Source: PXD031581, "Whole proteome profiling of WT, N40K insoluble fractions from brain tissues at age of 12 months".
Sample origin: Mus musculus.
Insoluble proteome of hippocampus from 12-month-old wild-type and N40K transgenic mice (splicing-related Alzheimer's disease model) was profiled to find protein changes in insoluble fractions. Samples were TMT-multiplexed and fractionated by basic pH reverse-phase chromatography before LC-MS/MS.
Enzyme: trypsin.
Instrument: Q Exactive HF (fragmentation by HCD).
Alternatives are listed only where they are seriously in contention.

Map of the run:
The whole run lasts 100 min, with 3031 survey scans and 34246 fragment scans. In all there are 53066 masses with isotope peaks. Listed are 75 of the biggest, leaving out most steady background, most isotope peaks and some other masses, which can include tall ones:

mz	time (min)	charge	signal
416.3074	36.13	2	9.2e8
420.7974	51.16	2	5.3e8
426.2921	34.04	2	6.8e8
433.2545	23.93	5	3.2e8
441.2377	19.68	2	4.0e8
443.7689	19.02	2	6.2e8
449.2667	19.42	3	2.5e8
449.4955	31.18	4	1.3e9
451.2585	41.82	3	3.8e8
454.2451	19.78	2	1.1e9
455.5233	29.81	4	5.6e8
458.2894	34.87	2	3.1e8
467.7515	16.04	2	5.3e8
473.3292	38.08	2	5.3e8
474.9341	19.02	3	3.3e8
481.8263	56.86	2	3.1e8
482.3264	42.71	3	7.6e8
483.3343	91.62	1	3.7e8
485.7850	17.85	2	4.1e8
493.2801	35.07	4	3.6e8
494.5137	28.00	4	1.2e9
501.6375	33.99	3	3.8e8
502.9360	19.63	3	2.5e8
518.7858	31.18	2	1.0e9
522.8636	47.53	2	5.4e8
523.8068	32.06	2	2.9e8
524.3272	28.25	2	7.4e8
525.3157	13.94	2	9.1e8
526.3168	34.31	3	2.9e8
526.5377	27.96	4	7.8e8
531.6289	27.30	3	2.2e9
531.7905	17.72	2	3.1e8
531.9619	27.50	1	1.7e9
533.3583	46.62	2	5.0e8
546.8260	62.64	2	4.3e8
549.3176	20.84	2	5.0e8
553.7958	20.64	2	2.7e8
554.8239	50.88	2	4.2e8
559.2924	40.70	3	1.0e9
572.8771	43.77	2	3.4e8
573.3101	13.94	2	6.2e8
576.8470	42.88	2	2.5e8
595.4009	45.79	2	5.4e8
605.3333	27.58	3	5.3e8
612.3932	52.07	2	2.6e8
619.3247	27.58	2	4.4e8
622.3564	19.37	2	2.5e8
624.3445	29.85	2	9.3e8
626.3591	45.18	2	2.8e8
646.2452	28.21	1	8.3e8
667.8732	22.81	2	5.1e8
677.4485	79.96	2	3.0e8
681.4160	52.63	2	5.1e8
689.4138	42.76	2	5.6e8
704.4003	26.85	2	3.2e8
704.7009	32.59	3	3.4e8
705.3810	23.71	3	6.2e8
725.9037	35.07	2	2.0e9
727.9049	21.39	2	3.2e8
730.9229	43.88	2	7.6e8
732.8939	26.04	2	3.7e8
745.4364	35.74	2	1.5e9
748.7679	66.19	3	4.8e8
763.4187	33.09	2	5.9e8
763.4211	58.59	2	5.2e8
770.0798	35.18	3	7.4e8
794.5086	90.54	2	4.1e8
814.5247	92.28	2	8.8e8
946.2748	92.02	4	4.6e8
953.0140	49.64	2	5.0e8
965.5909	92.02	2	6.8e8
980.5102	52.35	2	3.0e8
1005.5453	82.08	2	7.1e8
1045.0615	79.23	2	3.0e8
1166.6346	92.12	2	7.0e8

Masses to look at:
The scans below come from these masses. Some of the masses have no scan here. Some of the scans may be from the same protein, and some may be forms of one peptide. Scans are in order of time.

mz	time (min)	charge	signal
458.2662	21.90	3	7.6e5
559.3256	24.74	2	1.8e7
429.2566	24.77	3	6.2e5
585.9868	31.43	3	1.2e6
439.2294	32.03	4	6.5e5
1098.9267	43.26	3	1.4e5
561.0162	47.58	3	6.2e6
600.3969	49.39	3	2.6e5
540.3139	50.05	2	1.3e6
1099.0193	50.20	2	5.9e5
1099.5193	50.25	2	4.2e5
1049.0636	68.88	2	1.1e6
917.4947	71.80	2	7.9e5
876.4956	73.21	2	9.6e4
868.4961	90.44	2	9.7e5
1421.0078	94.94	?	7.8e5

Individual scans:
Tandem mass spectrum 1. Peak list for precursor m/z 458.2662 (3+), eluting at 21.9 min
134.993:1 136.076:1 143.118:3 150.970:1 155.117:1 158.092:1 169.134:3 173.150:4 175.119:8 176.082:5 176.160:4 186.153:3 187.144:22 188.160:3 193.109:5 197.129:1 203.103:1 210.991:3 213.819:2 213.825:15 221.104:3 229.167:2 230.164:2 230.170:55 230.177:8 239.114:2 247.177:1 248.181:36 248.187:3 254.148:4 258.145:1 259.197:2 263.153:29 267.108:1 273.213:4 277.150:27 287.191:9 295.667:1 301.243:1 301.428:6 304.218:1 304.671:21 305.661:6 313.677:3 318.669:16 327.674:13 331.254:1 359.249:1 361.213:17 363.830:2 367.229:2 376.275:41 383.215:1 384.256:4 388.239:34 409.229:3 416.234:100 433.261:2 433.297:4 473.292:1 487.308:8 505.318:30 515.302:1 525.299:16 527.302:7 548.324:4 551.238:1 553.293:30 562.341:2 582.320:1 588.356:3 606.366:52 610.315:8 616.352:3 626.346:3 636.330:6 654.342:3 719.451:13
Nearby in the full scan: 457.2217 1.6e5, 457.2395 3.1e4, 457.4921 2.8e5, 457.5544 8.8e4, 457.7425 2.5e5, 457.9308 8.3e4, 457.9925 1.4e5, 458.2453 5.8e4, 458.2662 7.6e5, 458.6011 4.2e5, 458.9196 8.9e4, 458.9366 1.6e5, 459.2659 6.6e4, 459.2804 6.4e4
What it could be: {"(+229.16)-GEHTLTEK(+229.16)": 0.99}
Source protein: Multiple epidermal growth factor-like domains protein 6 (Megf6, Q80V70)
Peak labels:
416.23: b(2)
230.17: intact tag
606.37: y(3)
376.28: y(1)
388.24: a(2)
505.32: y(2)
553.29: b(3)
277.15: b(3)++
525.30: a(3)
318.67: b(4)-H2O++
327.67: b(4)++
719.45: y(4)
287.19: b(1)
487.31: y(2)-H2O
636.33: b(4)-H2O
654.34: b(4)
588.36: y(3)-H2O
626.35: a(4)
221.10: internal HT-H2O
259.20: a(1)
239.11: internal HT
267.11: internal EH
359.25: y(1)-NH3

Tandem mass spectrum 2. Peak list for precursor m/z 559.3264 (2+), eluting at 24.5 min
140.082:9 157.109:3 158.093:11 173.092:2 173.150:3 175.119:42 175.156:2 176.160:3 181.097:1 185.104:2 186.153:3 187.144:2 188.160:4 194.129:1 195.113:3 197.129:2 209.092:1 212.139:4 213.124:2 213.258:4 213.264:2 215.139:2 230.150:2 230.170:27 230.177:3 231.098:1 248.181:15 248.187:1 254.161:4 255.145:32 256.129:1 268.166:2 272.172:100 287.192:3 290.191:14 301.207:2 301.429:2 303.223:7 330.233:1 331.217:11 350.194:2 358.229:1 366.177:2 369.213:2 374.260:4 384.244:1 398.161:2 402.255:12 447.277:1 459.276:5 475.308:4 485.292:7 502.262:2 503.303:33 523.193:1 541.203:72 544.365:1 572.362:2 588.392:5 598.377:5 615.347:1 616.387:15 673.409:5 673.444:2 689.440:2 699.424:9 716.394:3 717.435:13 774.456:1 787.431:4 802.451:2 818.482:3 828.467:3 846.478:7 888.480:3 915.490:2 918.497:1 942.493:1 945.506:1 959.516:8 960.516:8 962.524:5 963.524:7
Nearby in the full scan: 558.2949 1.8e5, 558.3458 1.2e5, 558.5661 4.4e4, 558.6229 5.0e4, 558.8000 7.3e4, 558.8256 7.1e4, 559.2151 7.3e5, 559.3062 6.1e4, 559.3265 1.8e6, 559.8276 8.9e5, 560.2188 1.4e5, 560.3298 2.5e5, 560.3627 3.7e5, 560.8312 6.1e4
What it could be: {"(+229.16)-TATITEPR": 0.99}
Source protein: 116 kDa U5 small nuclear ribonucleoprotein component (Eftud2, O08810)
Peak labels:
272.17: y(2)
175.12: y(1)
503.30: b(3)
255.15: y(2)-NH3
230.17: intact tag
616.39: b(4)
717.44: b(5)
402.26: b(2)
331.22: b(1)
158.09: y(1)-NH3
699.42: b(5)-H2O
303.22: a(1)
485.29: b(3)-H2O
846.48: b(6)
598.38: b(4)-H2O
588.39: a(4)
254.16: y(2)-H2O
475.31: a(3)
374.26: a(2)
787.43: y(7)
828.47: b(6)-H2O
818.48: a(6)
157.11: y(1)-H2O
716.39: y(6)
187.14: internal TI-CO
689.44: a(5)
502.26: y(4)
197.13: internal TI-H2O
215.14: internal TI
173.09: internal AT
231.10: internal TE
615.35: y(5)
384.24: b(2)-H2O

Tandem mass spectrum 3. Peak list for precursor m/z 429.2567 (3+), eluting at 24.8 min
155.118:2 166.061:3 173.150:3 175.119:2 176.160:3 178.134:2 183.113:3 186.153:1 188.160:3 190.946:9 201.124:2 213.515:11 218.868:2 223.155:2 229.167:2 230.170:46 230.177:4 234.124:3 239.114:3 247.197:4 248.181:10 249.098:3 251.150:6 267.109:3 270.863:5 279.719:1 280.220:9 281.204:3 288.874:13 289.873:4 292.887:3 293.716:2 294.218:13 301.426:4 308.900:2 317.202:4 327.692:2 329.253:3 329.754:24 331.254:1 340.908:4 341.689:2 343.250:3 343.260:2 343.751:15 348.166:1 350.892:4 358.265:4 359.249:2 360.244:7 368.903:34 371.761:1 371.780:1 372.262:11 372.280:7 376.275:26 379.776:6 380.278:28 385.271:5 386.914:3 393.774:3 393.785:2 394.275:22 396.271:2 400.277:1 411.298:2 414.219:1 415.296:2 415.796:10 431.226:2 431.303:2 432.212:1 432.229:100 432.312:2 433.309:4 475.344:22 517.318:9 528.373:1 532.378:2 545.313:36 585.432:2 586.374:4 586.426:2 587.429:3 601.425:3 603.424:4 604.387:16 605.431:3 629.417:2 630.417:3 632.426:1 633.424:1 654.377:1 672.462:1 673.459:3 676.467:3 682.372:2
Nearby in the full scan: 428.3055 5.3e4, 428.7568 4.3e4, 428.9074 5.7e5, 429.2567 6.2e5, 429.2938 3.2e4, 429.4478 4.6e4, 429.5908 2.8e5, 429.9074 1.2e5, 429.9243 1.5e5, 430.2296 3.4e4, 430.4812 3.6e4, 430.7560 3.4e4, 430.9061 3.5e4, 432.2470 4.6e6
What it could be: {"(+229.16)-SDLHEVK(+229.16)": 0.99}
Source protein: Mitochondrial Rho GTPase 1 (Rhot1, Q8BG51)
Peak labels:
432.23: b(2)
230.17: intact tag
545.31: b(3)
376.28: y(1)
475.34: y(2)
604.39: y(3)
517.32: a(3)
358.27: y(1)-H2O
586.37: y(3)-H2O
317.20: b(1)
682.37: b(4)
341.69: b(4)++
359.25: y(1)-NH3
414.22: b(2)-H2O
654.38: a(4)

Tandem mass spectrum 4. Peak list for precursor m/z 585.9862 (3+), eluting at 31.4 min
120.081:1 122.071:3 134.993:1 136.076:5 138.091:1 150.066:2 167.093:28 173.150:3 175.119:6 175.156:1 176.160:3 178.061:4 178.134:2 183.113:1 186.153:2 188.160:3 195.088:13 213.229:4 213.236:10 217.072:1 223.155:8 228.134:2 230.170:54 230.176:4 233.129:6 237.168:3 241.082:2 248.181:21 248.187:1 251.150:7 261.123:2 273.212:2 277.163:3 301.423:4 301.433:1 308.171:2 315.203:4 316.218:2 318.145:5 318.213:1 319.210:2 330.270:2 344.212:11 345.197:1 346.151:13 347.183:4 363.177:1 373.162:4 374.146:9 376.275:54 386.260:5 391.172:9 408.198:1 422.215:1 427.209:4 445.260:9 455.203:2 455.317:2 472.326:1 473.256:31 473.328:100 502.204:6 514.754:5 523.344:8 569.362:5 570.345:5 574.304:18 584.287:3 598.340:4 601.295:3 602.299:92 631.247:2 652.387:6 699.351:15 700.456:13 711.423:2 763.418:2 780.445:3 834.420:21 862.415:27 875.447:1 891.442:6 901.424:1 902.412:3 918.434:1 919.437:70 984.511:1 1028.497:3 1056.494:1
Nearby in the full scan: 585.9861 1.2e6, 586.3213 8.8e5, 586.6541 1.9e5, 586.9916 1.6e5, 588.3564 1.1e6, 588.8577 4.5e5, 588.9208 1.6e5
What it could be: {"(+229.16)-NEEPYGHLNPK(+229.16)": 0.99}
Source protein: Phosphatidylinositol 4-kinase type 2-alpha (Pi4k2a, Q2TBE6)
Peak labels:
473.33: y(2)
602.30: b(3)
919.44: b(6)
376.28: y(1)
230.17: intact tag
473.26: b(2)
167.09: internal GH-CO
862.42: b(5)
834.42: a(5)
574.30: a(3)
699.35: b(4)
700.46: y(4)
195.09: internal GH
344.21: b(1)
445.26: a(2)
223.16: internal HL-CO
251.15: internal HL
891.44: a(6)
233.13: internal PY-CO
570.35: y(3)-NH3
136.08: Imm-Y
318.15: internal PYG
569.36: y(3)-H2O
584.29: b(3)-H2O
237.17: y(2)++
902.41: b(6)-NH3
1028.50: a(7)
261.12: internal PY
308.17: internal GHL
228.13: internal LN
316.22: a(1)
455.32: y(2)-H2O
455.20: internal PYGH
901.42: b(6)-H2O
422.22: internal GHLN
1056.49: b(7)

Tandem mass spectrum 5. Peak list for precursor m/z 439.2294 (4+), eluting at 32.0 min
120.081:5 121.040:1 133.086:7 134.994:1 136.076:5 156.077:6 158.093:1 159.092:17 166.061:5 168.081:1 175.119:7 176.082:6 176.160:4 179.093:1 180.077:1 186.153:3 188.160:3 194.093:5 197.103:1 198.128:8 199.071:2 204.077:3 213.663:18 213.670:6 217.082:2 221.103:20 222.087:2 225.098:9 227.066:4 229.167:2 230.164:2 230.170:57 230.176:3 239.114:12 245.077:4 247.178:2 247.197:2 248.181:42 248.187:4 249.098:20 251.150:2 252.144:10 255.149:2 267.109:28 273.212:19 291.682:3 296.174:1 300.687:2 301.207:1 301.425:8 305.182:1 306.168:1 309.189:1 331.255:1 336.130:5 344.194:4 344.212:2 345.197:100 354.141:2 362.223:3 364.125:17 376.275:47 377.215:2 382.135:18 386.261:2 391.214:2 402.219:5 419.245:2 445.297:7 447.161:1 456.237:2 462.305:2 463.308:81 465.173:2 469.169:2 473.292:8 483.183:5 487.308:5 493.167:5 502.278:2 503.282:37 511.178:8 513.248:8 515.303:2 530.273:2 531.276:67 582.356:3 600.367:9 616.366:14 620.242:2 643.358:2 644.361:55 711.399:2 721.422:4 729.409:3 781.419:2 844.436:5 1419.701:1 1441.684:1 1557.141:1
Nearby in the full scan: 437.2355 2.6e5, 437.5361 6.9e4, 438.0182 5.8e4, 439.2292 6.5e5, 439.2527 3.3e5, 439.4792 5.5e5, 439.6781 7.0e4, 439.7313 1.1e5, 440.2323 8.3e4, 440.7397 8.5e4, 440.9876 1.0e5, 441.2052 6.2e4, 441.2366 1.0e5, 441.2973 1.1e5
What it could be: {"(+229.16)-DWLHEDEHSK(+229.16)": 0.99}
Source protein: Rap guanine nucleotide exchange factor 5 (Rapgef5, Q8C0Q9)
Peak labels:
345.20: b(1)
463.31: y(2)
531.28: b(2)
230.17: intact tag
644.36: b(3)
376.28: y(1)
503.28: a(2)
267.11: internal HE
249.10: internal HE-H2O
382.14: internal HED
364.13: internal HED-H2O
159.09: Imm-W
616.37: a(3)
239.11: internal HE-CO
600.37: y(3)
225.10: internal HS
513.25: b(6)++
511.18: internal HEDE
445.30: y(2)-H2O
336.13: internal EHS-H2O
844.44: y(5)
227.07: internal ED-H2O
245.08: internal ED
729.41: y(4)
582.36: y(3)-H2O
291.68: y(3)-H2O++
391.21: b(4)++
781.42: b(4)
300.69: y(3)++
711.40: y(4)-H2O
251.15: internal LH
354.14: internal EHS
217.08: internal ED-CO
469.17: internal DEHS
197.10: internal HS-CO

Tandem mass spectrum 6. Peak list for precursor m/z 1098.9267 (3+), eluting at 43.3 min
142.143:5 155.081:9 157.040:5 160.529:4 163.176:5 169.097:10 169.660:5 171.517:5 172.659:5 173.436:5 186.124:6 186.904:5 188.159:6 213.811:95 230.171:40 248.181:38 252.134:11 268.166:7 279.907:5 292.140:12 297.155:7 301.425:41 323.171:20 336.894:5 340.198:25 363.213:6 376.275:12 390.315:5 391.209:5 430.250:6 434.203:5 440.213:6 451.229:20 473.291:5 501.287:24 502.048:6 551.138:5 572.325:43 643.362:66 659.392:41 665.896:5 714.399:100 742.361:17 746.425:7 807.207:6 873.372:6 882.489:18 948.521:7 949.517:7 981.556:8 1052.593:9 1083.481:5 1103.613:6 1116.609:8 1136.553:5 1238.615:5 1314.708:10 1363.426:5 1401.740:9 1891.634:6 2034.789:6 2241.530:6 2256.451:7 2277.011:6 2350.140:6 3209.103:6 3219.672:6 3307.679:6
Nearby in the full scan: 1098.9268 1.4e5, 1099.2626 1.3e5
What it could be: {"(+229.16)-AEAAAAPAVAPGPAQPGHVSPTPATTSPGEK(+229.16) as its M+1 isotope": 0.98}
Source protein: Numb-like protein (Numbl, O08919)
Peak labels:
714.40: b(6)
643.36: b(5)
572.33: b(4)
659.39: y(4)
230.17: intact tag
501.29: b(3)
323.17: internal APGP
451.23: internal PGPAQ
882.49: b(8)
292.14: internal PGH
376.28: y(1)
252.13: internal PGP
1314.71: y(11)
1052.59: b(10)
1401.74: y(12)
981.56: b(9)
1116.61: y(9)
949.52: y(7) M+1
746.43: y(5)
948.52: y(7)
268.17: internal PAV
297.16: internal PAQ
430.25: b(2)
391.21: internal PGHV
473.29: a(3)

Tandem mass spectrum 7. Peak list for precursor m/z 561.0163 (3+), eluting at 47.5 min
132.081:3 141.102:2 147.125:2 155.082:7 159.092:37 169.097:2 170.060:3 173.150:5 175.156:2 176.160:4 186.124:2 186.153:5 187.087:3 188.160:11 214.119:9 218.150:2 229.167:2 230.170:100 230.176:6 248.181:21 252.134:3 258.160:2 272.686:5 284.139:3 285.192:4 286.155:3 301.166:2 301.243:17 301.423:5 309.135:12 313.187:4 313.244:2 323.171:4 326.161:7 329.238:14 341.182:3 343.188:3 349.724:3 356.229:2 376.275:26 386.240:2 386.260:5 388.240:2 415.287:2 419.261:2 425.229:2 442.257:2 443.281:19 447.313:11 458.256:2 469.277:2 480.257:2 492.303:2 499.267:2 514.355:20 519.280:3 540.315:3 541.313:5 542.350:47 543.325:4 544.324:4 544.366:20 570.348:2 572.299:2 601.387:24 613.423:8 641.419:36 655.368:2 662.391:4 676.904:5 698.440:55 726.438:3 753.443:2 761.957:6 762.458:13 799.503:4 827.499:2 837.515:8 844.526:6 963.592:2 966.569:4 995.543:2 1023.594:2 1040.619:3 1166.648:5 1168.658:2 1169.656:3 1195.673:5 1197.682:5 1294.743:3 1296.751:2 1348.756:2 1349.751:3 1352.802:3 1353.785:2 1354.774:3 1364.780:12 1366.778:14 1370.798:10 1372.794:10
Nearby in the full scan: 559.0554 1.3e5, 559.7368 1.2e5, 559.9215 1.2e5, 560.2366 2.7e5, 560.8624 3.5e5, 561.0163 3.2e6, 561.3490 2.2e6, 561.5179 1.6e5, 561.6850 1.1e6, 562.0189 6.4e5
What it could be: {"(+229.16)-VGGVVWRPGPAK(+229.16)": 0.99}
Source protein: GNAS complex locus (Gnas, A0A571BE38)
Peak labels:
230.17: intact tag
698.44: y(5)
542.35: b(4)
159.09: Imm-W
641.42: b(5)
376.28: y(1)
601.39: y(4)
544.37: y(3)
514.36: a(4)
443.28: b(3)
301.24: a(1)
329.24: b(1)
447.31: y(2)
214.12: internal GGV
837.52: y(6)-NH3
613.42: a(5)
155.08: internal PG
676.90: y(11)++
386.26: b(2)
272.69: y(3)++
313.19: internal GGVV
966.57: b(7)-NH3
799.50: a(6)
323.17: internal PGPA
1352.80: y(11)
349.72: y(5)++
343.19: internal WR
252.13: internal PGP
1040.62: y(7)
286.16: internal VW
492.30: b(7)++
419.26: y(6)-NH3++
570.35: y(8)++
827.50: b(6)
141.10: internal PA-CO
1023.59: y(7)-NH3
169.10: internal PA
258.16: internal VW-CO
415.29: a(3)
442.26: internal VWR

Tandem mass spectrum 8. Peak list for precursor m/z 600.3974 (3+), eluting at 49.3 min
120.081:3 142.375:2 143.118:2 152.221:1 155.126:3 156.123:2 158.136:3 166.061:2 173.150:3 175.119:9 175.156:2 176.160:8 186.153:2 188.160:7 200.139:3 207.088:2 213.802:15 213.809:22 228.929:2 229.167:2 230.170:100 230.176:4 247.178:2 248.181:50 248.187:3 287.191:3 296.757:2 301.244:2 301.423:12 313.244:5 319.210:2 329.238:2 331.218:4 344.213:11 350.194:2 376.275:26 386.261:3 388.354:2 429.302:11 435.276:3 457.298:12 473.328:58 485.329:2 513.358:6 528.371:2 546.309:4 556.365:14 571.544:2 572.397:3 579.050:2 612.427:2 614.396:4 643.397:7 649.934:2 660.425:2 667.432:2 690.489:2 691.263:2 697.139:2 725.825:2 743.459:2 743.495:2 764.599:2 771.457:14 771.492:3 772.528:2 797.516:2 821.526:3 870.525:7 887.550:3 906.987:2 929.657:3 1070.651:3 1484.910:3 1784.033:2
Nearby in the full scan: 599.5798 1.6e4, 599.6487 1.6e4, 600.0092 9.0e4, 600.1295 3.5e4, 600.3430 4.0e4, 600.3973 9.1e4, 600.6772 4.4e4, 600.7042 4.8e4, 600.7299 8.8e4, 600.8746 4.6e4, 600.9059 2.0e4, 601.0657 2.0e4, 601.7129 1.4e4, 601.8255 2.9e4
What it could be: {"(+229.16)-GGIVSQVK(+229.16)VPK(+229.16)": 0.99}
Source protein: Ubiquitin-like modifier-activating enzyme 1 (Uba1, Q02053)
Peak labels:
230.17: intact tag
473.33: y(2)
376.28: y(1)
771.46: b(6)
556.37: b(4)
457.30: b(3)
429.30: a(3)
344.21: b(2)
870.53: b(7)
643.40: b(5)
614.40: b(8)++
287.19: b(1)
929.66: y(4)
572.40: y(3)
743.46: a(6)
528.37: a(4)

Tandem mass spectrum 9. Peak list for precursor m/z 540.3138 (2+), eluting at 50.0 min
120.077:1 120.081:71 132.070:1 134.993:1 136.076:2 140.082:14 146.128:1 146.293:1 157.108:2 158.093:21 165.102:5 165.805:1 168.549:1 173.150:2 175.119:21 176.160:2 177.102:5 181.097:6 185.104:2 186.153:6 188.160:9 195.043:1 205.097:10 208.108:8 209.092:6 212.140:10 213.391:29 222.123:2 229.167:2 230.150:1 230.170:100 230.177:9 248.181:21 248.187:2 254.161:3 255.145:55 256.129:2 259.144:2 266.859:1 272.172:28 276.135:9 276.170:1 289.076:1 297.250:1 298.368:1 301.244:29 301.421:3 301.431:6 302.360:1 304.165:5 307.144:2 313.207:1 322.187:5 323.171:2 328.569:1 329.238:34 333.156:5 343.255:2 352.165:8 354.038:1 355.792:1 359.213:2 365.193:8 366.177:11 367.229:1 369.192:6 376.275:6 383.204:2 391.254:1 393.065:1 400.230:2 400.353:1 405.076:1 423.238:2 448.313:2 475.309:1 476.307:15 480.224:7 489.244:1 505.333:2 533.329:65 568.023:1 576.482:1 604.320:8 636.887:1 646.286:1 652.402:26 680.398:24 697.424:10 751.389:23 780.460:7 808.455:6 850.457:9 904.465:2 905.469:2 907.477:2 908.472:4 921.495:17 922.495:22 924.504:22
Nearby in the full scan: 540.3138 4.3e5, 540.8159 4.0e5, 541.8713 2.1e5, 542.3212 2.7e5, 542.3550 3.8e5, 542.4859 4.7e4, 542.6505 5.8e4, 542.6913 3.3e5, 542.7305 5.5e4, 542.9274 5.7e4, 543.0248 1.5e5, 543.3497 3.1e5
What it could be: {"(+229.16)-VFGFQPR": 0.99}
Source protein: Proteasome assembly chaperone 1 (Psmg1, Q9JK23)
Peak labels:
230.17: intact tag
120.08: Imm-F
533.33: b(3)
255.15: y(2)-NH3
329.24: b(1)
301.24: a(1)
272.17: y(2)
652.40: a(4)
680.40: b(4)
751.39: y(6)
175.12: y(1)
158.09: y(1)-NH3
476.31: b(2)
205.10: internal FG
276.14: internal FQ
352.17: internal FGF
604.32: y(5)
780.46: a(5)
480.22: internal FGFQ
808.46: b(5)
333.16: internal GFQ
177.10: internal FG-CO
254.16: y(2)-H2O
383.20: y(3)-NH3
400.23: y(3)
157.11: y(1)-H2O
448.31: a(2)
505.33: a(3)

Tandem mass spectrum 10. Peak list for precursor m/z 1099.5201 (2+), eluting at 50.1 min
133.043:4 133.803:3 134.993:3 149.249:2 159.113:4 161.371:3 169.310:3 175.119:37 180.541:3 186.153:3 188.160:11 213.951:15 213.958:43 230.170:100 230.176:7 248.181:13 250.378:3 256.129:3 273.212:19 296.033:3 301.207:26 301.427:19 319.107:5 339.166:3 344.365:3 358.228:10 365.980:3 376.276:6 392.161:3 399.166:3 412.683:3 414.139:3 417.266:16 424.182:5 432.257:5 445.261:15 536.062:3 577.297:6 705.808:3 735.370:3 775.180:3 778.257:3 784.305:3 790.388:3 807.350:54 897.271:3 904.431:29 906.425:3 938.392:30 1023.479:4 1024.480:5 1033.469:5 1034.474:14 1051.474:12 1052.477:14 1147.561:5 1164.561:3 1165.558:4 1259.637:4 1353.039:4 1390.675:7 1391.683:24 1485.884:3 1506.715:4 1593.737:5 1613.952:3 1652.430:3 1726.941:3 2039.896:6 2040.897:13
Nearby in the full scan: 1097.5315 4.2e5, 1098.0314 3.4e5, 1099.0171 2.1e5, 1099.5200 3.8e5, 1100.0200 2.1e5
What it could be: {"(+229.16)-AGSC(+57.02)SDMLLEGGPTC(+57.02)ASVR as its M+1 isotope": 0.99}
Source protein: E3 ubiquitin-protein ligase TRIM37 (Trim37, Q6PCX9)
Peak labels:
230.17: intact tag
807.35: b(6)
175.12: y(1)
938.39: b(7)
904.43: y(9)
301.21: b(1)
1391.68: y(13) M+1
273.21: a(1)
417.27: a(3)
445.26: b(3)
1052.48: b(8) M+1
1034.47: y(10) M+1
1051.47: b(8)
358.23: b(2)
1390.68: y(13)
1024.48: a(8) M+1
1033.47: y(10)
432.26: y(4)
319.11: internal C(+57.02)AS
1165.56: b(9) M+1
1259.64: y(12)
1023.48: a(8)
133.04: Imm-C(cam)
1164.56: b(9)
256.13: internal GPT
790.39: y(7)

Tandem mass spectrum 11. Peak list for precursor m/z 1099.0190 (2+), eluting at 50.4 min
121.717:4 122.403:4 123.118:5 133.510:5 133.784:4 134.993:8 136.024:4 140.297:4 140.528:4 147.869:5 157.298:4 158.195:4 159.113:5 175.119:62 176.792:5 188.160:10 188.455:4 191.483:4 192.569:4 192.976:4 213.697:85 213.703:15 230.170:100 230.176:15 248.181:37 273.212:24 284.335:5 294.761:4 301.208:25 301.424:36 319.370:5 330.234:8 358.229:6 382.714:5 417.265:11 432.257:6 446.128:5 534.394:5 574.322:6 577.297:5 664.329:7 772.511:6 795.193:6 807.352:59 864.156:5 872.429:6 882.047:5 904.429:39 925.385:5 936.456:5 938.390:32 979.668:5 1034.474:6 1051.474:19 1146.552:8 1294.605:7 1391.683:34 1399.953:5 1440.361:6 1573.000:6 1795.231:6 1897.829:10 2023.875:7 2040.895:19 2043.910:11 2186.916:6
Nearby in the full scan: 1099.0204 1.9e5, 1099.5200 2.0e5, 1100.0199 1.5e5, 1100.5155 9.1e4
What it could be: {"(+229.16)-AGSC(+57.02)SDMLLEGGPTC(+57.02)ASVR": 0.90}
Source protein: E3 ubiquitin-protein ligase TRIM37 (Trim37, Q6PCX9)
Peak labels:
230.17: intact tag
175.12: y(1)
807.35: b(6)
904.43: y(9)
938.39: b(7)
301.21: b(1)
273.21: a(1)
1051.47: b(8)
417.27: a(3)
330.23: a(2)
1146.55: y(11)
432.26: y(4)
358.23: b(2)

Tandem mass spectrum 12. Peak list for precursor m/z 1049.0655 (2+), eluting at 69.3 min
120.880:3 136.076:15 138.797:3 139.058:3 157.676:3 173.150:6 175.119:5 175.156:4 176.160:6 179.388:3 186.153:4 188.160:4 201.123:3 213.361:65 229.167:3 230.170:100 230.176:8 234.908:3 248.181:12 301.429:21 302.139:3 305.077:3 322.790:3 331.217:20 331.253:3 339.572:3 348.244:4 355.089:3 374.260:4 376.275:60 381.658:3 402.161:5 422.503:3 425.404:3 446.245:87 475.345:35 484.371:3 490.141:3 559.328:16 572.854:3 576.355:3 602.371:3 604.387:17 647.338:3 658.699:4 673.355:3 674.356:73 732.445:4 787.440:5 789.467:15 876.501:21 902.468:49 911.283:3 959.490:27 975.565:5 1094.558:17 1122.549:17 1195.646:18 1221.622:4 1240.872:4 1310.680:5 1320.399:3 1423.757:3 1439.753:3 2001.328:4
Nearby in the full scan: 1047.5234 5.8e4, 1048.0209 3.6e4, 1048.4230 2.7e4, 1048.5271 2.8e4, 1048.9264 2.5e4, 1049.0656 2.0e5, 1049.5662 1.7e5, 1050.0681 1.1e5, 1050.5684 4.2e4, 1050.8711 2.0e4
What it could be: {"(+229.16)-TDLDLDGYVSGQEVK(+229.16)": 0.99}
Source protein: Epidermal growth factor receptor substrate 15-like 1 (Eps15l1, Q60902)
Peak labels:
230.17: intact tag
446.25: b(2)
674.36: b(4)
376.28: y(1)
902.47: b(6)
475.35: y(2)
959.49: b(7)
876.50: y(6)
331.22: b(1)
1195.65: y(9)
1094.56: a(8)
604.39: y(3)
1122.55: b(8)
559.33: b(3)
136.08: Imm-Y
789.47: y(5)
402.16: internal SGQE
975.57: y(7)
787.44: b(5)
1310.68: y(10)
1221.62: b(9)
732.45: y(4)
1423.76: y(11)

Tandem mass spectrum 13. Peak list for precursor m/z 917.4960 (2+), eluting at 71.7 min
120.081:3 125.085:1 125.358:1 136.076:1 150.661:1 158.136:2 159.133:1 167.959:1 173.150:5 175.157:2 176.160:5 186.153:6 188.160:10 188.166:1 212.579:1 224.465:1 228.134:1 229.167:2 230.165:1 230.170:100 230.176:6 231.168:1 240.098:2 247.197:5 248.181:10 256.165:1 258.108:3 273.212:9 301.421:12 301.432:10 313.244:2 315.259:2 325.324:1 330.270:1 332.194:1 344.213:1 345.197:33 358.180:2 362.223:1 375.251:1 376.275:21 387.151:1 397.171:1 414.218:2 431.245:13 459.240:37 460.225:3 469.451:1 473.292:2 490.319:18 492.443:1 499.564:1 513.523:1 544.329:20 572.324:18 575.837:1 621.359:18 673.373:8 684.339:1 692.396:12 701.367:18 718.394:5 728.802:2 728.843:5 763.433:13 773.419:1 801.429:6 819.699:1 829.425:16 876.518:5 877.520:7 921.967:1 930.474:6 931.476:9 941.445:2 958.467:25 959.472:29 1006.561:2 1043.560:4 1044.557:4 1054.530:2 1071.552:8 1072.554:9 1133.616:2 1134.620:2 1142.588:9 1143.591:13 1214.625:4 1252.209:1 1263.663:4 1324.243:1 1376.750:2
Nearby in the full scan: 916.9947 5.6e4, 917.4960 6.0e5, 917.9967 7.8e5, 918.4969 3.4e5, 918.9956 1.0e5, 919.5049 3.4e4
What it could be: {"(+229.16)-DNLEQEIAAMNK(+229.16)": 0.99}
Source protein: Mitofusin-2 (Mfn2, Q80U63)
Peak labels:
230.17: intact tag
459.24: b(2)
345.20: b(1)
959.47: b(6) M+1
958.47: b(6)
376.28: y(1)
544.33: a(3)
490.32: y(2)
701.37: b(4)
621.36: y(3)
572.32: b(3)
829.43: b(5)
763.43: y(5)
431.25: a(2)
1143.59: b(8) M+1
692.40: y(4)
1142.59: b(8)
1072.55: b(7) M+1
673.37: a(4)
1071.55: b(7)
801.43: a(5)
930.47: a(6)
876.52: y(6)
1044.56: a(7) M+1
1043.56: a(7)
258.11: internal EQ
1134.62: y(8) M+1
473.29: y(2)-NH3
941.45: b(6)-NH3
1133.62: y(8)
1054.53: b(7)-NH3
240.10: internal EQ-H2O
684.34: b(4)-NH3
256.17: internal IAA
228.13: internal NL
387.15: internal EQE

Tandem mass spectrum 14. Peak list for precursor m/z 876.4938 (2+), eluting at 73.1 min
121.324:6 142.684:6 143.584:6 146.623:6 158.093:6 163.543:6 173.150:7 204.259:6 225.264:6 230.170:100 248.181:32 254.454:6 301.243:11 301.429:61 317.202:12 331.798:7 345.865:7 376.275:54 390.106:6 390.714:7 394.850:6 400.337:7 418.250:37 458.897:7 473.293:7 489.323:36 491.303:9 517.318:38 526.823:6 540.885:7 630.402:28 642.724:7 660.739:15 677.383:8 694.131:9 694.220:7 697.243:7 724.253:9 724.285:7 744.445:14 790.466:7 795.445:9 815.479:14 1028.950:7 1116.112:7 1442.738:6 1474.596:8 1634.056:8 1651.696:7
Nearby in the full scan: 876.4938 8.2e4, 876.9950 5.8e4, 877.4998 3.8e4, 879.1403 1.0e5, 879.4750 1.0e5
What it could be: {"(+229.16)-STVINAM(+15.99)LWDK(+229.16)": 0.99}
Source protein: Mitofusin-2 (Mfn2, Q80U63)
Peak labels:
230.17: intact tag
376.28: y(1)
517.32: b(3)
418.25: b(2)
489.32: a(3)
630.40: b(4)
744.45: b(5)
815.48: b(6)
317.20: b(1)
491.30: y(2)
677.38: y(3)
790.47: y(4)
473.29: y(2)-H2O

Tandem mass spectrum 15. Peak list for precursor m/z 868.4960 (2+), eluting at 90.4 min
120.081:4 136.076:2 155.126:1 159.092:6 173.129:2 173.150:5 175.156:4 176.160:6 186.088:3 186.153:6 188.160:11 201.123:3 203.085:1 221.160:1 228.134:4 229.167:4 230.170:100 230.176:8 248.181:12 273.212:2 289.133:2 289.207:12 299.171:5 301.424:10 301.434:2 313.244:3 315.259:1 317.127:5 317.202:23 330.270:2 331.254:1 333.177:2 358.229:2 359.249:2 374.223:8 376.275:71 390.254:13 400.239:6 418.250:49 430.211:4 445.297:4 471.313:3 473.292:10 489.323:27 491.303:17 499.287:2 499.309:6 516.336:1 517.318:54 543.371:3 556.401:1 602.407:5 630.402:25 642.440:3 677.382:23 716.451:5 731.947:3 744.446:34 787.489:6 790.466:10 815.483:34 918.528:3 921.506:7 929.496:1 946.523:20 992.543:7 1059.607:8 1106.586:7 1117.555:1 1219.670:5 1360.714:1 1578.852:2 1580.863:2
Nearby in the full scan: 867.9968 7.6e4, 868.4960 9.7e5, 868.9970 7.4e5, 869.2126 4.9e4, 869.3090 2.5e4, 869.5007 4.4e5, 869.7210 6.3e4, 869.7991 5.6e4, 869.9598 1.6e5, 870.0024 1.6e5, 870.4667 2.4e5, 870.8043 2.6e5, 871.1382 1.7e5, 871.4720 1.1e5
Against scan 14, the neutral mass is about 16.00 Da lighter. The peaks in common include scan 14's b(3), b(4), b(5), b(6), y(1), y(2), y(3) and y(4).
What it could be: {"(+229.16)-STVINAMLWDK(+229.16)": 0.99}
Source protein: Mitofusin-2 (Mfn2, Q80U63)
Peak labels:
230.17: intact tag
376.28: y(1)
517.32: b(3)
418.25: b(2)
815.48: b(6)
744.45: b(5)
489.32: a(3)
630.40: b(4)
677.38: y(3)
317.20: b(1)
946.52: b(7)
491.30: y(2)
390.25: a(2)
289.21: a(1)
473.29: y(2)-H2O
790.47: y(4)
1059.61: b(8)
1106.59: y(7)
992.54: y(6)
921.51: y(5)
159.09: Imm-W
499.31: b(3)-H2O
787.49: a(6)
400.24: b(2)-H2O
716.45: a(5)
299.17: internal INA
317.13: internal NAM
1219.67: y(8)
602.41: a(4)
430.21: internal INAM
228.13: internal IN
918.53: a(7)
186.09: internal NA
201.12: internal TV
359.25: y(1)-NH3
173.13: internal TV-CO
203.09: internal AM
929.50: b(7)-NH3
1360.71: b(10)

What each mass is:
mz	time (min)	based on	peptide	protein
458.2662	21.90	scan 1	(+229.16)-GEHTLTEK(+229.16)	Megf6
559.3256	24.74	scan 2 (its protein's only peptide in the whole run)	(+229.16)-TATITEPR	Eftud2 (rests on one peptide)
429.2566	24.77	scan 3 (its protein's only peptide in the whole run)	(+229.16)-SDLHEVK(+229.16)	Rhot1 (rests on one peptide)
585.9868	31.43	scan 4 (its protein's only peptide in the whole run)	(+229.16)-NEEPYGHLNPK(+229.16)	Pi4k2a (rests on one peptide)
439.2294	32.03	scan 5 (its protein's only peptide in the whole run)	(+229.16)-DWLHEDEHSK(+229.16)	Rapgef5 (rests on one peptide)
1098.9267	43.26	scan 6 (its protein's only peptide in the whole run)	(+229.16)-AEAAAAPAVAPGPAQPGHVSPTPATTSPGEK(+229.16) as its M+1 isotope	Numbl (rests on one peptide)
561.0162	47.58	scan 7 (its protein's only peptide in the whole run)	(+229.16)-VGGVVWRPGPAK(+229.16)	Gnas (rests on one peptide)
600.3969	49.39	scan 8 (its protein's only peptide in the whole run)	(+229.16)-GGIVSQVK(+229.16)VPK(+229.16)	Uba1 (rests on one peptide)
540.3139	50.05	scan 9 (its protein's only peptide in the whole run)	(+229.16)-VFGFQPR	Psmg1 (rests on one peptide)
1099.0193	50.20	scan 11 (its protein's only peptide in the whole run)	(+229.16)-AGSC(+57.02)SDMLLEGGPTC(+57.02)ASVR	Trim37 (rests on one peptide)
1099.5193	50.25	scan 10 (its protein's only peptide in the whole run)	(+229.16)-AGSC(+57.02)SDMLLEGGPTC(+57.02)ASVR as its M+1 isotope	Trim37 (rests on one peptide)
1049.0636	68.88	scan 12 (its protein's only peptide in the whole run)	(+229.16)-TDLDLDGYVSGQEVK(+229.16)	Eps15l1 (rests on one peptide)
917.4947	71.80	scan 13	(+229.16)-DNLEQEIAAMNK(+229.16)	Mfn2
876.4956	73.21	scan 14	(+229.16)-STVINAM(+15.99)LWDK(+229.16)	Mfn2
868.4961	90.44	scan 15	(+229.16)-STVINAMLWDK(+229.16)	Mfn2
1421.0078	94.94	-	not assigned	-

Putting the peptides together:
- Scans 13, 14 and 15: 2 peptides of Mitofusin-2 (Mfn2, Q80U63). These scans cover residues 110-120 and 708-719 of its 757 residues.